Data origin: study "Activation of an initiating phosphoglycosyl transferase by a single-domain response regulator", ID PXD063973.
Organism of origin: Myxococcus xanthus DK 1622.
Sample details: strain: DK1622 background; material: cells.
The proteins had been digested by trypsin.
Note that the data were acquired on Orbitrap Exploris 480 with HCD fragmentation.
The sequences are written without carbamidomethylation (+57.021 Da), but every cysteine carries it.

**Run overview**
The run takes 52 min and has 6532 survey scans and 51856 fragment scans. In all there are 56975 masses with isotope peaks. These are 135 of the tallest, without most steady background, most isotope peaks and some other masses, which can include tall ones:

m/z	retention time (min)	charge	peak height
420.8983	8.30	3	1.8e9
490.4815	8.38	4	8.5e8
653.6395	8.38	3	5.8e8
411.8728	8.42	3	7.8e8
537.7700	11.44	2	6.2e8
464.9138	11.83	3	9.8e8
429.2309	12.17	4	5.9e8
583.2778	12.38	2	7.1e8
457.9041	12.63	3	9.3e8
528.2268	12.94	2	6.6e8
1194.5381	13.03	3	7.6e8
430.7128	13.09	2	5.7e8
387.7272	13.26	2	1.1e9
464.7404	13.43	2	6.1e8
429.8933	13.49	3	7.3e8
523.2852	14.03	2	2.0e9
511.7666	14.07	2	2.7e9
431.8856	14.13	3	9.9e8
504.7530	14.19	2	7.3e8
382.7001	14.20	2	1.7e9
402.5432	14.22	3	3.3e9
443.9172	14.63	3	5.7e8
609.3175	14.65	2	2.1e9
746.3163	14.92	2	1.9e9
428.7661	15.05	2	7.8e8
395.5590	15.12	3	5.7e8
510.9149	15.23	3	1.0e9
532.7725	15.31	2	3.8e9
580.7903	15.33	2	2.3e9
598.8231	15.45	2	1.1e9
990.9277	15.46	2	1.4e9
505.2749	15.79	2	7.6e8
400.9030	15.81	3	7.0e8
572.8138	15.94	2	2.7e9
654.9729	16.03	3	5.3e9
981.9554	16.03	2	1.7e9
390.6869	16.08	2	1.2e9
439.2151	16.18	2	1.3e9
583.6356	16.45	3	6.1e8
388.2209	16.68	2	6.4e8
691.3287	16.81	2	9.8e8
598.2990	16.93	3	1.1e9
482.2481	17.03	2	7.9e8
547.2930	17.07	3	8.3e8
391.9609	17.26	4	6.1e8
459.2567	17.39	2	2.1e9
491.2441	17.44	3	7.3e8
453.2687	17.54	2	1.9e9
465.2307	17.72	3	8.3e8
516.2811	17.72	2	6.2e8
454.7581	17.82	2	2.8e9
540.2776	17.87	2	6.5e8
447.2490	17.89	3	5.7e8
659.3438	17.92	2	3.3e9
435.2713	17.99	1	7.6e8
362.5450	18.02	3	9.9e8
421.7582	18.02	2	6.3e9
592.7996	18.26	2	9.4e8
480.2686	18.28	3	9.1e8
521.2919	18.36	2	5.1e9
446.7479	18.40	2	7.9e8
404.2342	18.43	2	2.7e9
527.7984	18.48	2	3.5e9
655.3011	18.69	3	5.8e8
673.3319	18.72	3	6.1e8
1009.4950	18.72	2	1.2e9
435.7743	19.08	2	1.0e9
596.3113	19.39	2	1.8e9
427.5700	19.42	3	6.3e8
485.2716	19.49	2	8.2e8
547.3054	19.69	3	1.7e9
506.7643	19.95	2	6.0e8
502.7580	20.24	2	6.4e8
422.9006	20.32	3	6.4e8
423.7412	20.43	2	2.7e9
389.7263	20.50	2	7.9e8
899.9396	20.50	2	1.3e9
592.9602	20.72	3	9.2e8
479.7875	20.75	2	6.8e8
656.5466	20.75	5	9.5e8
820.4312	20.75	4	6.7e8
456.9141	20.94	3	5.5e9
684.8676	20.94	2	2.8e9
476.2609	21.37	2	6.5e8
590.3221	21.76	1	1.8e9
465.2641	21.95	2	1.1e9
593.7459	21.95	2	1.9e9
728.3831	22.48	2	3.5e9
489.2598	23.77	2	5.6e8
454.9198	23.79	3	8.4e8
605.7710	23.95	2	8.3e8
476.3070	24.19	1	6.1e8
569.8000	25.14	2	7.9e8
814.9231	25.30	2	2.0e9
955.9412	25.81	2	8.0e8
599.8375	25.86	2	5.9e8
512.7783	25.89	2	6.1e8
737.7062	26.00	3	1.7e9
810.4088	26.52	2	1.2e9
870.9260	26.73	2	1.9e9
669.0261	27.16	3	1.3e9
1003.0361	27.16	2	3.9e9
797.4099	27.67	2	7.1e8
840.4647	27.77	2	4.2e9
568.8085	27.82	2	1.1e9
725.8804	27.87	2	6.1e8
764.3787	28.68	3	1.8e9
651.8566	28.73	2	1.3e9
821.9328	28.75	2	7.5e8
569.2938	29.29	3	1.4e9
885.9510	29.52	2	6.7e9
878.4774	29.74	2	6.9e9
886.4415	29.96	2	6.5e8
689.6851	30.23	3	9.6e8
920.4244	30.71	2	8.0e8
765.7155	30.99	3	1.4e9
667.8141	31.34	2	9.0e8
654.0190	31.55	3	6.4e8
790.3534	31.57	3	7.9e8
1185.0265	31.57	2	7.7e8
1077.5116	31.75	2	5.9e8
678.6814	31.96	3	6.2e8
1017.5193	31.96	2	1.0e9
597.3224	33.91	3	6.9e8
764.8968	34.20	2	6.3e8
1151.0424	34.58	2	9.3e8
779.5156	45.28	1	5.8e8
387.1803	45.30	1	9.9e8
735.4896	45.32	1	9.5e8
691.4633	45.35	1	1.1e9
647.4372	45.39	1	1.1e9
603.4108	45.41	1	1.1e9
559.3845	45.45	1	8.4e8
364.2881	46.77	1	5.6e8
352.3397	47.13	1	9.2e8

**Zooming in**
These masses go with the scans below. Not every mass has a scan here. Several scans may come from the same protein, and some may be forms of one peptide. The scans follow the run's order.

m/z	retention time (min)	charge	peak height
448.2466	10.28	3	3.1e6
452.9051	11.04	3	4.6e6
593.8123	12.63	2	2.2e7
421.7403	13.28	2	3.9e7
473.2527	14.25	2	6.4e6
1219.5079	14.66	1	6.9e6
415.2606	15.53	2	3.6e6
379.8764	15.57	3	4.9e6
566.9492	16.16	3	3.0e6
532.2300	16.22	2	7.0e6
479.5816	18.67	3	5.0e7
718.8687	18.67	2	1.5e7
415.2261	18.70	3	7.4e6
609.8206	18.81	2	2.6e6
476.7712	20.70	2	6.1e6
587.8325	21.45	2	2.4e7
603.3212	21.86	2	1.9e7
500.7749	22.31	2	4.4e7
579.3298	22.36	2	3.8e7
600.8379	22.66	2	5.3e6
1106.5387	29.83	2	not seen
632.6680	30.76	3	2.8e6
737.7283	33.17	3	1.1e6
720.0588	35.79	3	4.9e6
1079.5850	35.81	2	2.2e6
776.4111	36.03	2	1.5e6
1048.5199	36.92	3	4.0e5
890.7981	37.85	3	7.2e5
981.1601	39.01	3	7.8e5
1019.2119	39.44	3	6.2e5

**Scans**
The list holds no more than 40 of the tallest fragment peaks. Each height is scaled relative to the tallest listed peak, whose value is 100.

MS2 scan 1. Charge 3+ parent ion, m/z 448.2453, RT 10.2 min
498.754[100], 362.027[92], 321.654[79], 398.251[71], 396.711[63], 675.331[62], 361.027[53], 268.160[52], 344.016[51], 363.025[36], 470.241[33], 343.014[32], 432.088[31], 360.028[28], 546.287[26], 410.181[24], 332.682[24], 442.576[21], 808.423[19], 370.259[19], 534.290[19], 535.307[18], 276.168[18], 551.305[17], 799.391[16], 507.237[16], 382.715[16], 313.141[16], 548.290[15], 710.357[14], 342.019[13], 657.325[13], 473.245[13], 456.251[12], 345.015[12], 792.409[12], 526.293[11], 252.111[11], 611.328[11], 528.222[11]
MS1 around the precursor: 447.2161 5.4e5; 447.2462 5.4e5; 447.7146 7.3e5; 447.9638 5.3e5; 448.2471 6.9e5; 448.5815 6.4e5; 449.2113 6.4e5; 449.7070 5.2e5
Top candidate: RAAVHEQFGVTK
Assignment confidence: 99%
Close rivals: none found
Labelled peaks: 268.160 -> b5^2 | 276.168 -> y5^2 | 332.682 -> b6^2 | 370.259 -> a4 | 396.711 -> b7^2 | 398.251 -> b4 | 442.576 -> p-NH3^3 | 470.241 -> b8^2 | 473.245 -> y8^2 | 498.754 -> b9^2 | 534.290 -> y5-NH3 | 535.307 -> b5 | 548.290 -> b10^2 | 792.409 -> b7 | 808.423 -> y7

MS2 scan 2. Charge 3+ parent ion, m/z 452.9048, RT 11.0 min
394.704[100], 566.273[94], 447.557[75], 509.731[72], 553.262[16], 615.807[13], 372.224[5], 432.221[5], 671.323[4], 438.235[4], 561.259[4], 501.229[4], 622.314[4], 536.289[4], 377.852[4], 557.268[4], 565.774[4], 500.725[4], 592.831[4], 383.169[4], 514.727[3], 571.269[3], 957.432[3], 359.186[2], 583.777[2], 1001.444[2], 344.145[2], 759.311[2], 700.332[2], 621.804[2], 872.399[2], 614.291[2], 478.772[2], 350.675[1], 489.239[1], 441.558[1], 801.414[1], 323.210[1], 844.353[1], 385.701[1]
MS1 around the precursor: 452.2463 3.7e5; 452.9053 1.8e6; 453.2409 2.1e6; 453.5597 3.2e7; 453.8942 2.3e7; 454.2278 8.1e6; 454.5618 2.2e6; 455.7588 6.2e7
Top candidate: ILEAEGEKDPAGK
Assignment confidence: 65%
Close rivals: other (confidence 35%)
Labelled peaks: 372.224 -> y4 | 565.774 -> y11^2 | 622.314 -> y12^2 | 801.414 -> y8

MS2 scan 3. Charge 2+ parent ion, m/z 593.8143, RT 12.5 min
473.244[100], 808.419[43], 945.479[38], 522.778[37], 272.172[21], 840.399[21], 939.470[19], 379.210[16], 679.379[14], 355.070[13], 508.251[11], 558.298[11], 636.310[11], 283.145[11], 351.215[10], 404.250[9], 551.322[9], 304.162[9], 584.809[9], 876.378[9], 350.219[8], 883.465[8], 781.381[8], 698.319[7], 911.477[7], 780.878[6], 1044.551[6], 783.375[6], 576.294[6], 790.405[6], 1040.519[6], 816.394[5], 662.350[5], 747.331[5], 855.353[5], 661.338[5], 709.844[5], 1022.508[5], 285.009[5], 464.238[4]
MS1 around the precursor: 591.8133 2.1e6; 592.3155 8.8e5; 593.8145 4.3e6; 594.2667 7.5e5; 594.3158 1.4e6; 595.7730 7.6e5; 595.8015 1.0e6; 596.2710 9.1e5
Compared with scan 1, this peptide measures about 156.10 Da lighter. Recurring here: scan 1's y7 and y8^2. Moved by the same mass: that scan's b5 to 379.210 (b4 here), b7 to 636.310 (b6 here).
Top candidate: AAVHEQFGVTK
Assignment confidence: 99%
Close rivals: none found
Labelled peaks: 351.215 -> a4 | 379.210 -> b4 | 404.250 -> y4 | 464.238 -> y8-H2O^2 | 473.244 -> y8^2 | 508.251 -> b5 | 522.778 -> y9^2 | 551.322 -> y5 | 558.298 -> y10^2 | 584.809 -> p-H2O^2 | 636.310 -> b6 | 662.350 -> y6-NH3 | 679.379 -> y6 | 783.375 -> b7 | 790.405 -> y7-H2O | 808.419 -> y7 | 840.399 -> b8 | 911.477 -> a9 | 939.470 -> b9 | 945.479 -> y8 | 1022.508 -> b10-H2O | 1040.519 -> b10 | 1044.551 -> y9

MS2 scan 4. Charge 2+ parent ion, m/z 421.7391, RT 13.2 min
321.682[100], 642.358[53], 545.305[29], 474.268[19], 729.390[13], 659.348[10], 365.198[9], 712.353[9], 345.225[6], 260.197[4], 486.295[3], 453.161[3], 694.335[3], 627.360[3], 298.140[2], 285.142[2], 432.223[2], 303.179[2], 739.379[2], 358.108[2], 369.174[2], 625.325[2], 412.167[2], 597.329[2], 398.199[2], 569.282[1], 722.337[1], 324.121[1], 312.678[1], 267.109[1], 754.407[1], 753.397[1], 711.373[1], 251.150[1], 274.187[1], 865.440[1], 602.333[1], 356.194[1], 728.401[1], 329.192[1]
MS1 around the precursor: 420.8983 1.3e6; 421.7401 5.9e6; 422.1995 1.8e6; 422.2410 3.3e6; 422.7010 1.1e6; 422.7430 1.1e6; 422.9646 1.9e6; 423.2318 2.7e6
Top candidate: ISPAEAVR
Assignment confidence: 98%
Close rivals: none found
Labelled peaks: 274.187 -> y2 | 298.140 -> int(PAE) | 312.678 -> y6-H2O^2 | 321.682 -> y6^2 | 345.225 -> y3 | 356.194 -> y7-H2O^2 | 365.198 -> y7^2 | 369.174 -> int(PAEA) | 474.268 -> y4 | 545.305 -> y5 | 625.325 -> y6-NH3 | 642.358 -> y6 | 711.373 -> y7-H2O | 729.390 -> y7
Probably mixed in: KEHIAIHEAGR, charge 3, m/z 420.90; its peaks: 303.179 -> y3 | 432.223 -> y4 | 569.282 -> y5 | 753.397 -> y7

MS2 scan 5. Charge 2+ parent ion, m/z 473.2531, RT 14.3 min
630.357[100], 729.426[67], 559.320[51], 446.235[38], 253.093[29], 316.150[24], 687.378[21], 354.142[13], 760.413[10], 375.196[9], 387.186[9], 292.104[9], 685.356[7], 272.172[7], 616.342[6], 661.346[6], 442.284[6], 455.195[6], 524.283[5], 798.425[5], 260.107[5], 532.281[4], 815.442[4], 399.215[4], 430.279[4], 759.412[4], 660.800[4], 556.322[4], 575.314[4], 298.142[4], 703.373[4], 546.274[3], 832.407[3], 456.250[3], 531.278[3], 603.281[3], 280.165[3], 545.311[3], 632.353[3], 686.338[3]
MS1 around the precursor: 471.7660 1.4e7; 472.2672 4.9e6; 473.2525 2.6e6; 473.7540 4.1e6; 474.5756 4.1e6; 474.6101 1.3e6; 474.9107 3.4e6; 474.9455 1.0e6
Top candidate: SEVALAEAR
Assignment confidence: 99%
Close rivals: none found
Labelled peaks: 280.165 -> y5^2 | 298.142 -> b3-H2O | 316.150 -> b3 | 375.196 -> y3 | 387.186 -> b4 | 446.235 -> y4 | 559.320 -> y5 | 630.357 -> y6 | 729.426 -> y7

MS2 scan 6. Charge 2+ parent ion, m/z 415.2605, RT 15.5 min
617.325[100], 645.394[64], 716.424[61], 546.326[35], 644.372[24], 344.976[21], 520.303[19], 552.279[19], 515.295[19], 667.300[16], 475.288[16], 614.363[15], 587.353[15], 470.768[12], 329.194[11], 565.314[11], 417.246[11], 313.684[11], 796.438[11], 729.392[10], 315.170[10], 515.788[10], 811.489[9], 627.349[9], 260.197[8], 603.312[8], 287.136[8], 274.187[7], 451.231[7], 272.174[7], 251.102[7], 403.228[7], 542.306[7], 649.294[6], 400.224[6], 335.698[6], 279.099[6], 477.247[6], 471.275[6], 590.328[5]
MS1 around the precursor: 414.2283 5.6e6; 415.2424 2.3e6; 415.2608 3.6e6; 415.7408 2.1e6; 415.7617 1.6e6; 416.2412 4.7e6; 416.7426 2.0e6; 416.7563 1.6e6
Top candidate: IAVASQLK
Assignment confidence: 99%
Close rivals: none found
Labelled peaks: 260.197 -> y2 | 287.136 -> int(ASQ) | 475.288 -> y4 | 546.326 -> y5 | 645.394 -> y6
Probably mixed in: VDVSVPGR, charge 2, m/z 414.73; its peaks: 329.194 -> y3 | 515.295 -> y5 | 614.363 -> y6 | 729.392 -> y7

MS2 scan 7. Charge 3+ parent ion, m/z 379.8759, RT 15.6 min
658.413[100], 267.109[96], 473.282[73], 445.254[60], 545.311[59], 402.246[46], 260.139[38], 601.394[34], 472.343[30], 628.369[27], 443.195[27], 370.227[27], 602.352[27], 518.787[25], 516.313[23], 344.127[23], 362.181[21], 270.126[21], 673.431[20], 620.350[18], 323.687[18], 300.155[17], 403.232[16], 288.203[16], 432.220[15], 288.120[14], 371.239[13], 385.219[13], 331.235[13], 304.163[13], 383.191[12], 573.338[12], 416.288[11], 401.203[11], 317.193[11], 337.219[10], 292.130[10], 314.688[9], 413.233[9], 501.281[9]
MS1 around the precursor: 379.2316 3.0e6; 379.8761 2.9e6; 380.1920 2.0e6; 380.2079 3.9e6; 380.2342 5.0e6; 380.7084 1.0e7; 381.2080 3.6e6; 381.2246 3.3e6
Top candidate: TFSEKDVLAK
Assignment confidence: 90%
Close rivals: none found
Labelled peaks: 331.235 -> y3 | 337.219 -> y6^2 | 445.254 -> y8^2 | 518.787 -> y9^2 | 673.431 -> y6

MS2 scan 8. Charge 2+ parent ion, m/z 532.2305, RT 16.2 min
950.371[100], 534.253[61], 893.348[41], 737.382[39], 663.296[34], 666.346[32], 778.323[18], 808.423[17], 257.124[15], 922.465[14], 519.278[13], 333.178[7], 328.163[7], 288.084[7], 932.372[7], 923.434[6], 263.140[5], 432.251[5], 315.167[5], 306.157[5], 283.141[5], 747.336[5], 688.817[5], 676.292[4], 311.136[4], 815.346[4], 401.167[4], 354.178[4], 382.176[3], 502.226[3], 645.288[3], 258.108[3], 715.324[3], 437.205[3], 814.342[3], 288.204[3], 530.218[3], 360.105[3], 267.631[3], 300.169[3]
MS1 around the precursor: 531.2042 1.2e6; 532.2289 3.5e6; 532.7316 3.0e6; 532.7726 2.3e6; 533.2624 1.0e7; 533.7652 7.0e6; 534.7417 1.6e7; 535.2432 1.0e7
Top candidate: none found
Some peaks fit a peptide that may have been co-isolated: AANAAFSVEGK, charge 2, m/z 532.77; its peaks: 257.124 -> b3 | 328.163 -> b4 | 333.178 -> y3 | 519.278 -> y5 | 666.346 -> y6 | 737.382 -> y7 | 808.423 -> y8 | 922.465 -> y9

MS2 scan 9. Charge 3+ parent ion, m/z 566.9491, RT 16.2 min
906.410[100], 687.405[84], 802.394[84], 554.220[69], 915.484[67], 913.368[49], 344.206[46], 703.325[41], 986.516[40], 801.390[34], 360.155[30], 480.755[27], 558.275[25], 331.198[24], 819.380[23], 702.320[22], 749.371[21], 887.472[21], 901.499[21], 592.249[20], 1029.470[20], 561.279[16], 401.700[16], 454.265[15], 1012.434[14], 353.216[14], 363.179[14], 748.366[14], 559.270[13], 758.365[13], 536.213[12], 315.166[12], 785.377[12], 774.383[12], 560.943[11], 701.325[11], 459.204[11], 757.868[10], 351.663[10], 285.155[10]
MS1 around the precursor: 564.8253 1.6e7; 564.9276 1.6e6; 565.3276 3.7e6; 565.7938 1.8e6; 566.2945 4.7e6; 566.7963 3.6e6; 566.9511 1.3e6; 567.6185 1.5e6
Top candidate: HTGEEPFDVPEKVSK
Assignment confidence: 90%
Close rivals: none found
Labelled peaks: 344.206 -> y6^2 | 360.155 -> int(PFD) | 454.265 -> int(VPEK) | 536.213 -> b5-H2O | 554.220 -> b5 | 560.943 -> p-H2O^3 | 561.279 -> p-NH3^3 | 687.405 -> y6 | 901.499 -> y8 | 913.368 -> b8 | 1012.434 -> b9

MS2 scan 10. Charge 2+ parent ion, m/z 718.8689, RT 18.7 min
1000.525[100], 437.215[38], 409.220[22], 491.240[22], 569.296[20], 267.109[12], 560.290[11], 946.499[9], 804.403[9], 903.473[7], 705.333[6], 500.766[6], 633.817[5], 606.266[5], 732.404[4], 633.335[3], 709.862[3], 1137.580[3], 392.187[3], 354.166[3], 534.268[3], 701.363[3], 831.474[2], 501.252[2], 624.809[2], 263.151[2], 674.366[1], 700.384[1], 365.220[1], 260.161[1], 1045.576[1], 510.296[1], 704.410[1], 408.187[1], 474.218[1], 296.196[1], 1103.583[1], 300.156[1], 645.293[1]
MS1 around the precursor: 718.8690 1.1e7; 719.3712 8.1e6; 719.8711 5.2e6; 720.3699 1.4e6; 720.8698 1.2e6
Top candidate: GLEHPVVVDVGCR
Assignment confidence: 99%
Close rivals: none found
Labelled peaks: 267.109 -> int(EH) | 296.196 -> int(PVV) | 300.156 -> b3 | 409.220 -> a4 | 437.215 -> b4 | 474.218 -> y4-NH3 | 491.240 -> y4 | 500.766 -> y9^2 | 510.296 -> int(PVVVD) | 534.268 -> b5 | 560.290 -> y10-H2O^2 | 569.296 -> y10^2 | 606.266 -> y5 | 624.809 -> y11-H2O^2 | 633.335 -> b6 | 633.817 -> y11^2 | 704.410 -> a7 | 705.333 -> y6 | 709.862 -> p-H2O^2 | 732.404 -> b7 | 804.403 -> y7 | 831.474 -> b8 | 903.473 -> y8 | 946.499 -> b9 | 1000.525 -> y9 | 1045.576 -> b10 | 1137.580 -> y10

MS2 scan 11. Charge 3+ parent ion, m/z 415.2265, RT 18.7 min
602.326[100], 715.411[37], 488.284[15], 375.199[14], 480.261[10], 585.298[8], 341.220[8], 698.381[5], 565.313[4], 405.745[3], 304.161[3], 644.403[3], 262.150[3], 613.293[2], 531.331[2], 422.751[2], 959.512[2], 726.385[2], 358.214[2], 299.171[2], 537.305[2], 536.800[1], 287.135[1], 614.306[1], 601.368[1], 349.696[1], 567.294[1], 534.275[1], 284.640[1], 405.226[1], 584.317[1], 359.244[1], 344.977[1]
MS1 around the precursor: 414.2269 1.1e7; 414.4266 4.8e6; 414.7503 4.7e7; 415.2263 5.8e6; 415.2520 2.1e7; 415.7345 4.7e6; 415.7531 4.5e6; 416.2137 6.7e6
Top candidate: GGGIDEALLRDK
Assignment confidence: 45%
Close rivals: GGGLDEALLRDK (confidence 45%)
I/L variants: identical fragment masses.
Labelled peaks for the first candidate: 422.751 -> y7^2 | 480.261 -> y8^2 | 531.331 -> y4 | 536.800 -> y9^2 | 537.305 -> y9^2 isotope | 565.313 -> y10^2 | 644.403 -> y5 | 959.512 -> y8
Probably mixed in: ILNLAER, charge 2, m/z 414.75; its peaks: 304.161 -> y2 | 341.220 -> b3 | 375.199 -> y3 | 488.284 -> y4 | 602.326 -> y5 | 715.411 -> y6

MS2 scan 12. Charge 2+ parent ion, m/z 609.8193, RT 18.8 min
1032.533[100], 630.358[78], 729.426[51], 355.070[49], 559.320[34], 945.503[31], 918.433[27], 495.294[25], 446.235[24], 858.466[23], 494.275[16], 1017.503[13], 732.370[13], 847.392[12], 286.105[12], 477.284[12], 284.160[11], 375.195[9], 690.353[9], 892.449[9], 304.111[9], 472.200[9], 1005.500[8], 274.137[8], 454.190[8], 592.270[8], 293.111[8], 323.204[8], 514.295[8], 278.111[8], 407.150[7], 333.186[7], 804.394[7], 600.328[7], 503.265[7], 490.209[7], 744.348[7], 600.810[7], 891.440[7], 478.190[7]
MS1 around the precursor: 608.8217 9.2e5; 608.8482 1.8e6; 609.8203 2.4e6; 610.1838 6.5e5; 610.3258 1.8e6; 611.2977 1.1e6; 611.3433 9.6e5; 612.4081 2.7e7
Relative to scan 5, this peptide measures about 273.13 Da heavier. Recurring here: scan 5's y3, y4, y5, y6 and y7.
Top candidate: SVSSEVALAEAR
Assignment confidence: 99%
Close rivals: none found
Labelled peaks: 274.137 -> b3 | 286.105 -> int(SSE-H2O) | 304.111 -> int(SSE) | 375.195 -> y3 | 446.235 -> y4 | 472.200 -> b5-H2O | 490.209 -> b5 | 559.320 -> y5 | 600.810 -> p-H2O^2 | 630.358 -> y6 | 729.426 -> y7 | 858.466 -> y8 | 945.503 -> y9 | 1032.533 -> y10

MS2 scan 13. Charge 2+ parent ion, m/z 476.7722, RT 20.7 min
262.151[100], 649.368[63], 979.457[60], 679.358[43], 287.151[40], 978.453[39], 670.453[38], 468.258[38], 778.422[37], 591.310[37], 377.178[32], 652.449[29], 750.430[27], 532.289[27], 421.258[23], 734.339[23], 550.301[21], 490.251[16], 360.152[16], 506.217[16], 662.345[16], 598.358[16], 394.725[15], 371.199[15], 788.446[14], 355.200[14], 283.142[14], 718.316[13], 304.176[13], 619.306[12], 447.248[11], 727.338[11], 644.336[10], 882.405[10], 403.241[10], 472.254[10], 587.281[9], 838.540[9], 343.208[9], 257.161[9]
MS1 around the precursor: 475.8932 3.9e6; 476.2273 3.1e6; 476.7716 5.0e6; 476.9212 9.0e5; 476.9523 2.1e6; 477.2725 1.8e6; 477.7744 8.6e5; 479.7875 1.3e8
Top candidate: FRVEFVR
Assignment confidence: 99%
Close rivals: none found
Labelled peaks: 257.161 -> y2-NH3 | 287.151 -> b2-NH3 | 304.176 -> b2 | 394.725 -> y6-NH3^2 | 403.241 -> b3 | 421.258 -> y3 | 468.258 -> p-NH3^2 | 532.289 -> b4 | 550.301 -> y4 | 649.368 -> y5 | 679.358 -> b5 | 750.430 -> a6 | 778.422 -> b6 | 788.446 -> y6-NH3

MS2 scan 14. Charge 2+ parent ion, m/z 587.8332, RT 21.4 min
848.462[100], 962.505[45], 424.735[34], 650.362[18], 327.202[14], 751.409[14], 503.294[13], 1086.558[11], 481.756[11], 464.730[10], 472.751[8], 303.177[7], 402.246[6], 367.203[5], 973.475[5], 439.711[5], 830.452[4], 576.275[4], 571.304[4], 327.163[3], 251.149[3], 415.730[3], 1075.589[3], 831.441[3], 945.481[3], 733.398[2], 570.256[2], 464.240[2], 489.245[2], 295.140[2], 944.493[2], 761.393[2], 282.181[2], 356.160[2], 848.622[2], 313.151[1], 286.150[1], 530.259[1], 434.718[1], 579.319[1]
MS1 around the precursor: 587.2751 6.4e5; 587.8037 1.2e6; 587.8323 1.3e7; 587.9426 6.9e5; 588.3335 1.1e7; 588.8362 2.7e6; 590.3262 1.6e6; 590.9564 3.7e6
Top candidate: VLNPTFTVQR
Assignment confidence: 99%
Close rivals: none found
Labelled peaks: 286.150 -> y2-NH3 | 295.140 -> int(NPT-H2O) | 303.177 -> y2 | 313.151 -> int(NPT) | 327.202 -> b3 | 367.203 -> y6-H2O^2 | 402.246 -> y3 | 415.730 -> y7-H2O^2 | 424.735 -> y7^2 | 472.751 -> y8-H2O^2 | 481.756 -> y8^2 | 503.294 -> y4 | 579.319 -> p-NH3^2 | 650.362 -> y5 | 733.398 -> y6-H2O | 751.409 -> y6 | 830.452 -> y7-H2O | 831.441 -> y7-NH3 | 848.462 -> y7 | 944.493 -> y8-H2O | 945.481 -> y8-NH3 | 962.505 -> y8 | 1075.589 -> y9

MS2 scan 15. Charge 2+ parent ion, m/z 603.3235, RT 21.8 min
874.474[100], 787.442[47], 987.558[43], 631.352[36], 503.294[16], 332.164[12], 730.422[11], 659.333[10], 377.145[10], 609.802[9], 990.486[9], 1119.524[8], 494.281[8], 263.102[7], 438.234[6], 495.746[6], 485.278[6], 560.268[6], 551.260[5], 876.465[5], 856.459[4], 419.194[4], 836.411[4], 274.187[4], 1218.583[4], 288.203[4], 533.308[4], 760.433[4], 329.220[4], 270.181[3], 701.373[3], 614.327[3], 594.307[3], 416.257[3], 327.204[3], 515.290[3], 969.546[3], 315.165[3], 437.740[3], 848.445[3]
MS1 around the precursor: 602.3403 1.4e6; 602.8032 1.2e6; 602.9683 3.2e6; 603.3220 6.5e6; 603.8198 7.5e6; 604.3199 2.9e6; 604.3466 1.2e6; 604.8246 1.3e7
Top candidate: SMLSGVQSQLR
Assignment confidence: 90%
Close rivals: none found
Labelled peaks: 288.203 -> y2 | 315.165 -> int(VQS) | 332.164 -> b3 | 419.194 -> b4 | 437.740 -> y8^2 | 485.278 -> y4-H2O | 494.281 -> y9^2 | 503.294 -> y4 | 614.327 -> y5-NH3 | 631.352 -> y5 | 730.422 -> y6 | 787.442 -> y7 | 856.459 -> y8-H2O | 874.474 -> y8 | 969.546 -> y9-H2O | 987.558 -> y9

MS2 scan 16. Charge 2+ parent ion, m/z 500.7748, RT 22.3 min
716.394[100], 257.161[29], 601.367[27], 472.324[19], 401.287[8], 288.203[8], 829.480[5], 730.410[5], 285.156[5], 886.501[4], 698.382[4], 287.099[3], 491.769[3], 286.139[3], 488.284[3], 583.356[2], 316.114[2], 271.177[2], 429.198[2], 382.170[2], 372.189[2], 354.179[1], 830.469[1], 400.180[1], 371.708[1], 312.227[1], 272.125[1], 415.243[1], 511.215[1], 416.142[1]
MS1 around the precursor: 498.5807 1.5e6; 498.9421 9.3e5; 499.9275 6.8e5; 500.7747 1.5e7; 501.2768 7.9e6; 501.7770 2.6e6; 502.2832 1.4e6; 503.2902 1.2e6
Top candidate: GGGIDEALLR
Assignment confidence: 50%
Close rivals: GGGLDEALLR (confidence 50%)
I/L variants: identical fragment masses.
Labelled peaks for the first candidate: 257.161 -> a4 | 271.177 -> y2-NH3 | 285.156 -> b4 | 286.139 -> int(GID) | 288.203 -> y2 | 316.114 -> int(DEA) | 372.189 -> a5 | 382.170 -> b5-H2O | 400.180 -> b5 | 401.287 -> y3 | 415.243 -> y7^2 | 429.198 -> int(IDEA) | 472.324 -> y4 | 491.769 -> p-H2O^2 | 511.215 -> b6-H2O | 583.356 -> y5-H2O | 601.367 -> y5 | 698.382 -> y6-H2O | 716.394 -> y6 | 829.480 -> y7 | 886.501 -> y8

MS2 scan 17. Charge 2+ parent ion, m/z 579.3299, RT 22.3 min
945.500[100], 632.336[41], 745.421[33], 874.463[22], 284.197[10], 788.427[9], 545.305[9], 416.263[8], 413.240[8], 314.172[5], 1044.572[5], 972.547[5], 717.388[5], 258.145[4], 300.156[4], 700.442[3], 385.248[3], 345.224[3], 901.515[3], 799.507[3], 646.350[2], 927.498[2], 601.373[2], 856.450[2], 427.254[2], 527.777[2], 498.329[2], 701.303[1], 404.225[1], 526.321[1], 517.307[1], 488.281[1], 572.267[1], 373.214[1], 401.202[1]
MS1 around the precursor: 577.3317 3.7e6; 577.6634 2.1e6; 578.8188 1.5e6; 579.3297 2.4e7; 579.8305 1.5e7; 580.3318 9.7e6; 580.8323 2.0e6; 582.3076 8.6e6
Top candidate: LVAELSEAVAR
Assignment confidence: 99%
Close rivals: none found
Labelled peaks: 284.197 -> b3 | 300.156 -> int(VAE) | 314.172 -> int(AEL) | 345.224 -> y3 | 373.214 -> y7^2 | 385.248 -> a4 | 401.202 -> int(AELS) | 413.240 -> b4 | 416.263 -> y4 | 498.329 -> a5 | 526.321 -> b5 | 545.305 -> y5 | 632.336 -> y6 | 745.421 -> y7 | 856.450 -> y8-H2O | 874.463 -> y8 | 927.498 -> y9-H2O | 945.500 -> y9 | 1044.572 -> y10

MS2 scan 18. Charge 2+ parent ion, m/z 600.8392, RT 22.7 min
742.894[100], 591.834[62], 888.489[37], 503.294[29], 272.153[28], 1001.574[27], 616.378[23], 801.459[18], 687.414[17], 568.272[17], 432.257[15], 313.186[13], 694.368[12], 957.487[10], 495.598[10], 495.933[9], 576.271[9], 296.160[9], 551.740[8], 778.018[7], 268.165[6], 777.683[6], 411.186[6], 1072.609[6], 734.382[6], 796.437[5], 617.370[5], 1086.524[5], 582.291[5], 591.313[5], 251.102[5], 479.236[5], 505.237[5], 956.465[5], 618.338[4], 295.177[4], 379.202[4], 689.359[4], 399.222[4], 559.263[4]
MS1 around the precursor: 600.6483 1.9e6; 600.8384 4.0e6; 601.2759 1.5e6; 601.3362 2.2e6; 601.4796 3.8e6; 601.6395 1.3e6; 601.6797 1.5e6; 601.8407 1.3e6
Top candidate: QALSNALAGSLR
Assignment confidence: 99%
Close rivals: none found
Labelled peaks: 295.177 -> b3-H2O | 296.160 -> b3-NH3 | 313.186 -> b3 | 432.257 -> y4 | 503.294 -> y5 | 568.272 -> b6-NH3 | 591.834 -> p-H2O^2 | 616.378 -> y6 | 687.414 -> y7 | 801.459 -> y8 | 888.489 -> y9 | 1001.574 -> y10 | 1072.609 -> y11

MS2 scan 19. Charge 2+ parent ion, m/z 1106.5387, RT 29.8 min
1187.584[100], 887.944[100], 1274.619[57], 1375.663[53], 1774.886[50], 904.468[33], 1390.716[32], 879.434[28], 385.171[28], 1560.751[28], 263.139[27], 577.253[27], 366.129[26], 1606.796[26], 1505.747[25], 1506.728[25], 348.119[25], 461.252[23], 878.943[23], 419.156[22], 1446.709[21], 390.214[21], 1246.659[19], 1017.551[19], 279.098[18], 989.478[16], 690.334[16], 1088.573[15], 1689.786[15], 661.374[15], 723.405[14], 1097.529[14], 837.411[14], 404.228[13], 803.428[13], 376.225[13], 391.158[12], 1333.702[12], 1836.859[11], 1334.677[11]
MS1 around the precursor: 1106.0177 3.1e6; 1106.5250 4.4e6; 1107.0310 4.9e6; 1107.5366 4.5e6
Top candidate: VYIFENATSPTGELLCNQR
Assignment confidence: 99%
Close rivals: none found
Labelled peaks: 263.139 -> b2 | 376.225 -> b3 | 385.171 -> int(PTGE) | 577.253 -> y4 | 690.334 -> y5 | 803.428 -> y6 | 837.411 -> b7 | 989.478 -> y8 | 1097.529 -> p-H2O^2 | 1187.584 -> y10 | 1274.619 -> y11 | 1375.663 -> y12 | 1446.709 -> y13 | 1560.751 -> y14 | 1689.786 -> y15 | 1836.859 -> y16

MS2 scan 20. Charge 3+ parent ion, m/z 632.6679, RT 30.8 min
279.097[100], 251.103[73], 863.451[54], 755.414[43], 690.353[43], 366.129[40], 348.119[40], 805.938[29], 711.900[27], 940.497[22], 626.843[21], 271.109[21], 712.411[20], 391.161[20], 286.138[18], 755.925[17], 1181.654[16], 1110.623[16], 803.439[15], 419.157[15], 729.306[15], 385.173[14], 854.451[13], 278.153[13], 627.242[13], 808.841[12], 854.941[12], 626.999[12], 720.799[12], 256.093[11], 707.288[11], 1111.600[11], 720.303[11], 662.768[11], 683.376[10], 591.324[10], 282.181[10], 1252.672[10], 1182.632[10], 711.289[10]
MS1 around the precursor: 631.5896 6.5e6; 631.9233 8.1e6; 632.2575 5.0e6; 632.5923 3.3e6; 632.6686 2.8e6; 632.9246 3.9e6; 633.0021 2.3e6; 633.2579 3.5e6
Top candidate: GLDTSGLAAGLHLPVSEMK
Assignment confidence: 99%
Close rivals: none found
Labelled peaks: 278.153 -> y2 | 286.138 -> b3 | 591.324 -> y11^2 | 626.843 -> y12^2 | 626.999 -> p-NH3^3 | 690.353 -> y6 | 711.900 -> y14^2 | 755.414 -> y15^2 | 803.439 -> y7 | 805.938 -> y16^2 | 854.451 -> y17-H2O^2 | 854.941 -> y17-NH3^2 | 863.451 -> y17^2 | 940.497 -> y8 | 1181.654 -> y11 | 1252.672 -> y12

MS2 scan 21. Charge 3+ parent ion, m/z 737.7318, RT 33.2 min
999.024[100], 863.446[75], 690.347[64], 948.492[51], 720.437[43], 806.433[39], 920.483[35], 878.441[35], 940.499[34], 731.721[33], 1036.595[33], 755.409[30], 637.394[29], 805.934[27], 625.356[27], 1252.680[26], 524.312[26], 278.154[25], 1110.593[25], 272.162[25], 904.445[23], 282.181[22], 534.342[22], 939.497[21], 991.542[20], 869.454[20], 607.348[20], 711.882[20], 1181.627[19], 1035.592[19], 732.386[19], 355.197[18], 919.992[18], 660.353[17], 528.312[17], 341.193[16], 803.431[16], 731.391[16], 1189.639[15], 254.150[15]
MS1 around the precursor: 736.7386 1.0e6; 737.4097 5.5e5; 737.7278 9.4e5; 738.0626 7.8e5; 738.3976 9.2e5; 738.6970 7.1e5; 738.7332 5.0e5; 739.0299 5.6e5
Against scan 20, this peptide measures about 315.19 Da heavier. Shared peaks include scan 20's y6, y7, y8, y11, y12, y15^2, y16^2 and y17^2.
Top candidate: TLTGLDTSGLAAGLHLPVSEMK
Assignment confidence: 90%
Close rivals: none found
Labelled peaks: 254.150 -> int(LTG-H2O) | 272.162 -> int(LTG) | 278.154 -> y2 | 355.197 -> b4-H2O | 690.347 -> y6 | 711.882 -> y14^2 | 731.721 -> p-H2O^3 | 755.409 -> y15^2 | 803.431 -> y7 | 805.934 -> y16^2 | 806.433 -> y16^2 isotope | 863.446 -> y17^2 | 919.992 -> y18^2 | 939.497 -> y19-H2O^2 | 940.499 -> y8 | 948.492 -> y19^2 | 999.024 -> y20^2 | 1110.593 -> y10 | 1181.627 -> y11 | 1252.680 -> y12

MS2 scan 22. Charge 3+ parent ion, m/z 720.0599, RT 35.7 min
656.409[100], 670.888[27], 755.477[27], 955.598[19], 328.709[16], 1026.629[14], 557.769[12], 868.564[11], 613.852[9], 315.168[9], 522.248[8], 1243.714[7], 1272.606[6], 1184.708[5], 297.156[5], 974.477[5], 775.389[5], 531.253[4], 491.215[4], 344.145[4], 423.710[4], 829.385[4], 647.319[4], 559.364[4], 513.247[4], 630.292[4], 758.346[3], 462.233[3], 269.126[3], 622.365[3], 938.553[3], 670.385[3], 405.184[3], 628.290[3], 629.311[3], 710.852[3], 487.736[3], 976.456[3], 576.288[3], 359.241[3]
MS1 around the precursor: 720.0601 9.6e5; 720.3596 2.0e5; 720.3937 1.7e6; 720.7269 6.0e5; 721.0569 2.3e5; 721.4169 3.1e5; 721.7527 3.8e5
Top candidate: NTVFNAQAQSAASLVPSLLAR
Assignment confidence: 99%
Close rivals: none found
Labelled peaks: 297.156 -> b3-H2O | 315.168 -> b3 | 328.709 -> y6^2 | 359.241 -> y3 | 462.233 -> b4 | 559.364 -> y5 | 576.288 -> b5 | 629.311 -> b6-H2O | 630.292 -> b6-NH3 | 647.319 -> b6 | 656.409 -> y6 | 755.477 -> y7 | 758.346 -> b7-NH3 | 829.385 -> b8-NH3 | 868.564 -> y8 | 938.553 -> y9-NH3 | 955.598 -> y9 | 974.477 -> b9 | 1026.629 -> y10 | 1184.708 -> y12 | 1272.606 -> b13-H2O

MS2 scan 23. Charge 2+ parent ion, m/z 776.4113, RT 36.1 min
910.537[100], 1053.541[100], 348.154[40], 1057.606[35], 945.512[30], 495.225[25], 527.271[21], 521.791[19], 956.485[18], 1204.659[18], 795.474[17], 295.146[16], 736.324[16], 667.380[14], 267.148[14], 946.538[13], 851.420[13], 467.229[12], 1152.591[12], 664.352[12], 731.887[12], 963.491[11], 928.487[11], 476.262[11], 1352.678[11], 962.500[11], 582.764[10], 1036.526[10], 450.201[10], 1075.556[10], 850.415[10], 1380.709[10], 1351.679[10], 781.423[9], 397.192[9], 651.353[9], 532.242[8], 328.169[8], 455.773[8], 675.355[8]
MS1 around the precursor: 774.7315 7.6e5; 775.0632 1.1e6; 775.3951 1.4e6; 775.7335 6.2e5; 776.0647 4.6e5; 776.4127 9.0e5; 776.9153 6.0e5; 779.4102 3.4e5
Top candidate: AEFFFPLATQGVKP
Assignment confidence: 80%
Close rivals: other (confidence 20%)
Labelled peaks: 348.154 -> b3 | 455.773 -> y9^2 | 467.229 -> a4 | 495.225 -> b4 | 731.887 -> y13-H2O^2 | 795.474 -> y8-H2O | 910.537 -> y9 | 1057.606 -> y10

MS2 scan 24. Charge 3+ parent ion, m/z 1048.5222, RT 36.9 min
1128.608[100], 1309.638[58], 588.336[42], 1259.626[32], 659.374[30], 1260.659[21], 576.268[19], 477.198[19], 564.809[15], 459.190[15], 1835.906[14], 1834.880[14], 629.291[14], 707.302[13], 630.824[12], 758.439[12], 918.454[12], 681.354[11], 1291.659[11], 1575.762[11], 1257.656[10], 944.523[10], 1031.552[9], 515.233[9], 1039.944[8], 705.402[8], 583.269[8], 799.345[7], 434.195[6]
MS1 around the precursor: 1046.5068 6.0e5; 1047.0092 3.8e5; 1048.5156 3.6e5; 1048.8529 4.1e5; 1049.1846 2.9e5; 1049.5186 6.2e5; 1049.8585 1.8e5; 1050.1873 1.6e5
Top candidate: SAQLDNPELQNVPYSEVMPSWVAPLSSGK
Assignment confidence: 90%
Close rivals: none found
Labelled peaks: 477.198 -> int(PYSE) | 564.809 -> y11^2 | 576.268 -> int(PYSEV) | 588.336 -> y6 | 629.291 -> b6 | 659.374 -> y7 | 681.354 -> int(PELQNV) | 758.439 -> y8 | 944.523 -> y9 | 1031.552 -> y10 | 1128.608 -> y11 | 1309.638 -> b12 | 1834.880 -> y17

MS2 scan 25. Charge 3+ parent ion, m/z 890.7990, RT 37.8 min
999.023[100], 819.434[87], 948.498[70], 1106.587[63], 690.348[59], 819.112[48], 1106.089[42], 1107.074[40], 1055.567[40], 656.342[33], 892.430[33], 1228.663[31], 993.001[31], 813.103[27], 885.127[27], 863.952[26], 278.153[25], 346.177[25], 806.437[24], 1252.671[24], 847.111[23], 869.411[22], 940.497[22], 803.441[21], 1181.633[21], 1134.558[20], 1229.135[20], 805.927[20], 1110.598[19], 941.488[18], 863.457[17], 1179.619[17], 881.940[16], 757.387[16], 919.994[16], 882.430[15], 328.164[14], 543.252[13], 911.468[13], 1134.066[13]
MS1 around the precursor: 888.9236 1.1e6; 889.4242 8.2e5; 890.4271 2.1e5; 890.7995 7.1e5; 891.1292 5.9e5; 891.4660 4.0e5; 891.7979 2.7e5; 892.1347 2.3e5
Compared with scan 21, the neutral mass is about 459.20 Da heavier. Shared peaks include that scan's y8, y10, y11, y12, y16^2, y18^2, y19^2 and y20^2.
Top candidate: GGTPFTLTGLDTSGLAAGLHLPVSEMK
Assignment confidence: 99%
Close rivals: none found
Labelled peaks: 278.153 -> y2 | 328.164 -> int(TPF-H2O) | 346.177 -> int(TPF) | 543.252 -> b6-H2O | 656.342 -> b7-H2O | 690.348 -> y6 | 757.387 -> b8-H2O | 803.441 -> y7 | 805.927 -> y16^2 | 885.127 -> p-NH3^3 | 911.468 -> y18-NH3^2 | 919.994 -> y18^2 | 940.497 -> y8 | 948.498 -> y19^2 | 999.023 -> y20^2 | 1055.567 -> y21^2 | 1106.089 -> y22^2 | 1106.587 -> y22^2 isotope | 1110.598 -> y10 | 1179.619 -> y23^2 | 1181.633 -> y11 | 1252.671 -> y12

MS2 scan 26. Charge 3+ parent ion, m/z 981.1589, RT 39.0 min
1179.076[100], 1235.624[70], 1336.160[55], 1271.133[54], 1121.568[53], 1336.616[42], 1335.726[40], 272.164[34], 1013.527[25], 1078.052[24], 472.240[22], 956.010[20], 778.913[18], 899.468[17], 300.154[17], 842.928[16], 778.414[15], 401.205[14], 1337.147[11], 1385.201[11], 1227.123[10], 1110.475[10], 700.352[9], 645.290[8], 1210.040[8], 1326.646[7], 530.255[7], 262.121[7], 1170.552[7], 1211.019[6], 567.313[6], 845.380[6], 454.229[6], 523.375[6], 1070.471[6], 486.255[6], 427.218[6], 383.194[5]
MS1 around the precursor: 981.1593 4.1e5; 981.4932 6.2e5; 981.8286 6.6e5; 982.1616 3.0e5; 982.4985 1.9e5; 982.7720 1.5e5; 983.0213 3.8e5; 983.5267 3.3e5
Top candidate: TAVEALDSEDLLEGATLLIARDDEEPR
Assignment confidence: 99%
Close rivals: none found
Labelled peaks: 272.164 -> b3 | 300.154 -> int(AVE) | 383.194 -> b4-H2O | 401.205 -> b4 | 454.229 -> b5-H2O | 472.240 -> b5 | 530.255 -> y4 | 567.313 -> b6-H2O | 645.290 -> y5 | 700.352 -> b7 | 778.414 -> y14^2 | 778.913 -> y14^2 isotope | 842.928 -> y15^2 | 899.468 -> y16^2 | 956.010 -> y17^2 | 1013.527 -> y18^2 | 1078.052 -> y19^2 | 1121.568 -> y20^2 | 1170.552 -> y21-NH3^2 | 1179.076 -> y21^2 | 1227.123 -> y22-NH3^2 | 1235.624 -> y22^2 | 1271.133 -> b24^2 | 1326.646 -> b25-H2O^2 | 1385.201 -> y25^2

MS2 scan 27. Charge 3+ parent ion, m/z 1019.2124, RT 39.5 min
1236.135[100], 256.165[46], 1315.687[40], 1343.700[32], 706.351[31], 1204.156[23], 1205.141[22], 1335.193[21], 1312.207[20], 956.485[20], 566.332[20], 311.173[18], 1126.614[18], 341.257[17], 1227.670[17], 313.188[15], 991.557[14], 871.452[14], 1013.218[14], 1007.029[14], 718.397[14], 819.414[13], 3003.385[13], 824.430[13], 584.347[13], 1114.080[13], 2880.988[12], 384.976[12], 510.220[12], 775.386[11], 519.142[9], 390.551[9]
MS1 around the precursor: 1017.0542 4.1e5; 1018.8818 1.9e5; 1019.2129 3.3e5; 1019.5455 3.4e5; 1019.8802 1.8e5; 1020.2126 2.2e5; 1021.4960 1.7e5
Top candidate: LAALGGTPFTLTGLDTSGLAAGLHLPVSEM[Oxidation]K selected as M+1
Assignment confidence: 90%
Close rivals: none found
Labelled peaks: 256.165 -> b3 | 313.188 -> int(AALG) | 510.220 -> y4 | 566.332 -> b7-H2O | 584.347 -> b7 | 706.351 -> y6 | 819.414 -> y7 | 871.452 -> y17^2 | 956.485 -> y8 | 1007.029 -> y20^2 | 1013.218 -> p-NH3^3 | 1114.080 -> y22^2 | 1126.614 -> y10 | 1204.156 -> y24-CH4SO^2 | 1236.135 -> y24^2 | 1335.193 -> y27-NH3^2 | 1343.700 -> y27^2

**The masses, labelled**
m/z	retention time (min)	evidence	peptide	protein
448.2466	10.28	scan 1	RAAVHEQFGVTK	Peptidase, U32 family (Q1D047)
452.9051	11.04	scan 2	ILEAEGEKDPAGK (uncertain)	Dipeptidyl-peptidase (Q1D9F6), if the peptide is right
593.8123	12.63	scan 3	AAVHEQFGVTK	Peptidase, U32 family (Q1D047)
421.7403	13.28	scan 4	ISPAEAVR	Peptidase, U32 family (Q1D047)
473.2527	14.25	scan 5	SEVALAEAR	Peptidase, U32 family (Q1D047)
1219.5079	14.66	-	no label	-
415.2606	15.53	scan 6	IAVASQLK	Dipeptidyl-peptidase (Q1D9F6)
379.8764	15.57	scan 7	TFSEKDVLAK	Dipeptidyl-peptidase (Q1D9F6)
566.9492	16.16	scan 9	HTGEEPFDVPEKVSK	Dipeptidyl-peptidase (Q1D9F6)
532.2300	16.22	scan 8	no label	-
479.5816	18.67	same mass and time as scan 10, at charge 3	GLEHPVVVDVGCR	Peptidase, U32 family (Q1D047)
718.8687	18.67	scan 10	GLEHPVVVDVGCR	Peptidase, U32 family (Q1D047)
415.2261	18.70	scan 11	GGGIDEALLRDK (I or L uncertain)	Peptidase, U32 family (Q1D047)
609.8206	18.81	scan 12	SVSSEVALAEAR	Peptidase, U32 family (Q1D047)
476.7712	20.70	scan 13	FRVEFVR	Peptidase, U32 family (Q1D047)
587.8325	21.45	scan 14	VLNPTFTVQR	Peptidase, U32 family (Q1D047)
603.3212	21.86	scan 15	SMLSGVQSQLR	GAF domain protein (Q1D9T3)
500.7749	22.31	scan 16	GGGIDEALLR (I or L uncertain)	Peptidase, U32 family (Q1D047)
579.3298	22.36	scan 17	LVAELSEAVAR	Peptidase, U32 family (Q1D047)
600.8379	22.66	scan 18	QALSNALAGSLR	GAF domain protein (Q1D9T3)
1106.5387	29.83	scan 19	VYIFENATSPTGELLCNQR	GAF domain protein (Q1D9T3)
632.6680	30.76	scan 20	GLDTSGLAAGLHLPVSEMK	Peptidase, U32 family (Q1D047)
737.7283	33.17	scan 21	TLTGLDTSGLAAGLHLPVSEMK	Peptidase, U32 family (Q1D047)
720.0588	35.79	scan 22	NTVFNAQAQSAASLVPSLLAR	Peptidase, U32 family (Q1D047)
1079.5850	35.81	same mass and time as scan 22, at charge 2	NTVFNAQAQSAASLVPSLLAR	Peptidase, U32 family (Q1D047)
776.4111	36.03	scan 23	AEFFFPLATQGVKP (uncertain)	Dipeptidyl-peptidase (Q1D9F6), if the peptide is right
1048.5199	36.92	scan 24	SAQLDNPELQNVPYSEVMPSWVAPLSSGK	GAF domain protein (Q1D9T3)
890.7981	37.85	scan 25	GGTPFTLTGLDTSGLAAGLHLPVSEMK	Peptidase, U32 family (Q1D047)
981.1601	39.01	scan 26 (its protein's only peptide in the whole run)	TAVEALDSEDLLEGATLLIARDDEEPR	Uncharacterized protein (Q1CX49) (rests on one peptide)
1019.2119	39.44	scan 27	LAALGGTPFTLTGLDTSGLAAGLHLPVSEM[Oxidation]K selected as M+1	Peptidase, U32 family (Q1D047)

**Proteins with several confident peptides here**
- Scans 1, 3, 4, 5, 10, 11, 12, 13, 14, 16, 17, 20, 21, 22, 25 and 27: 16 peptides of Peptidase, U32 family (MXAN_5839, Q1D047). These scans cover residues 483-537, 543-553, 780-813, 818-824, 845-864 and 869-878 of its 878 residues.
- Scans 6, 7 and 9: 3 peptides of Dipeptidyl-peptidase (MXAN_2498, Q1D9F6). These scans cover residues 313-320, 478-487 and 604-618 of its 725 residues. Scans 2 and 23 may belong here too.
- Scans 15, 18, 19 and 24: 4 peptides of GAF domain protein (MXAN_2370, Q1D9T3). These scans cover residues 33-51, 60-88, 148-159 and 165-175 of its 186 residues.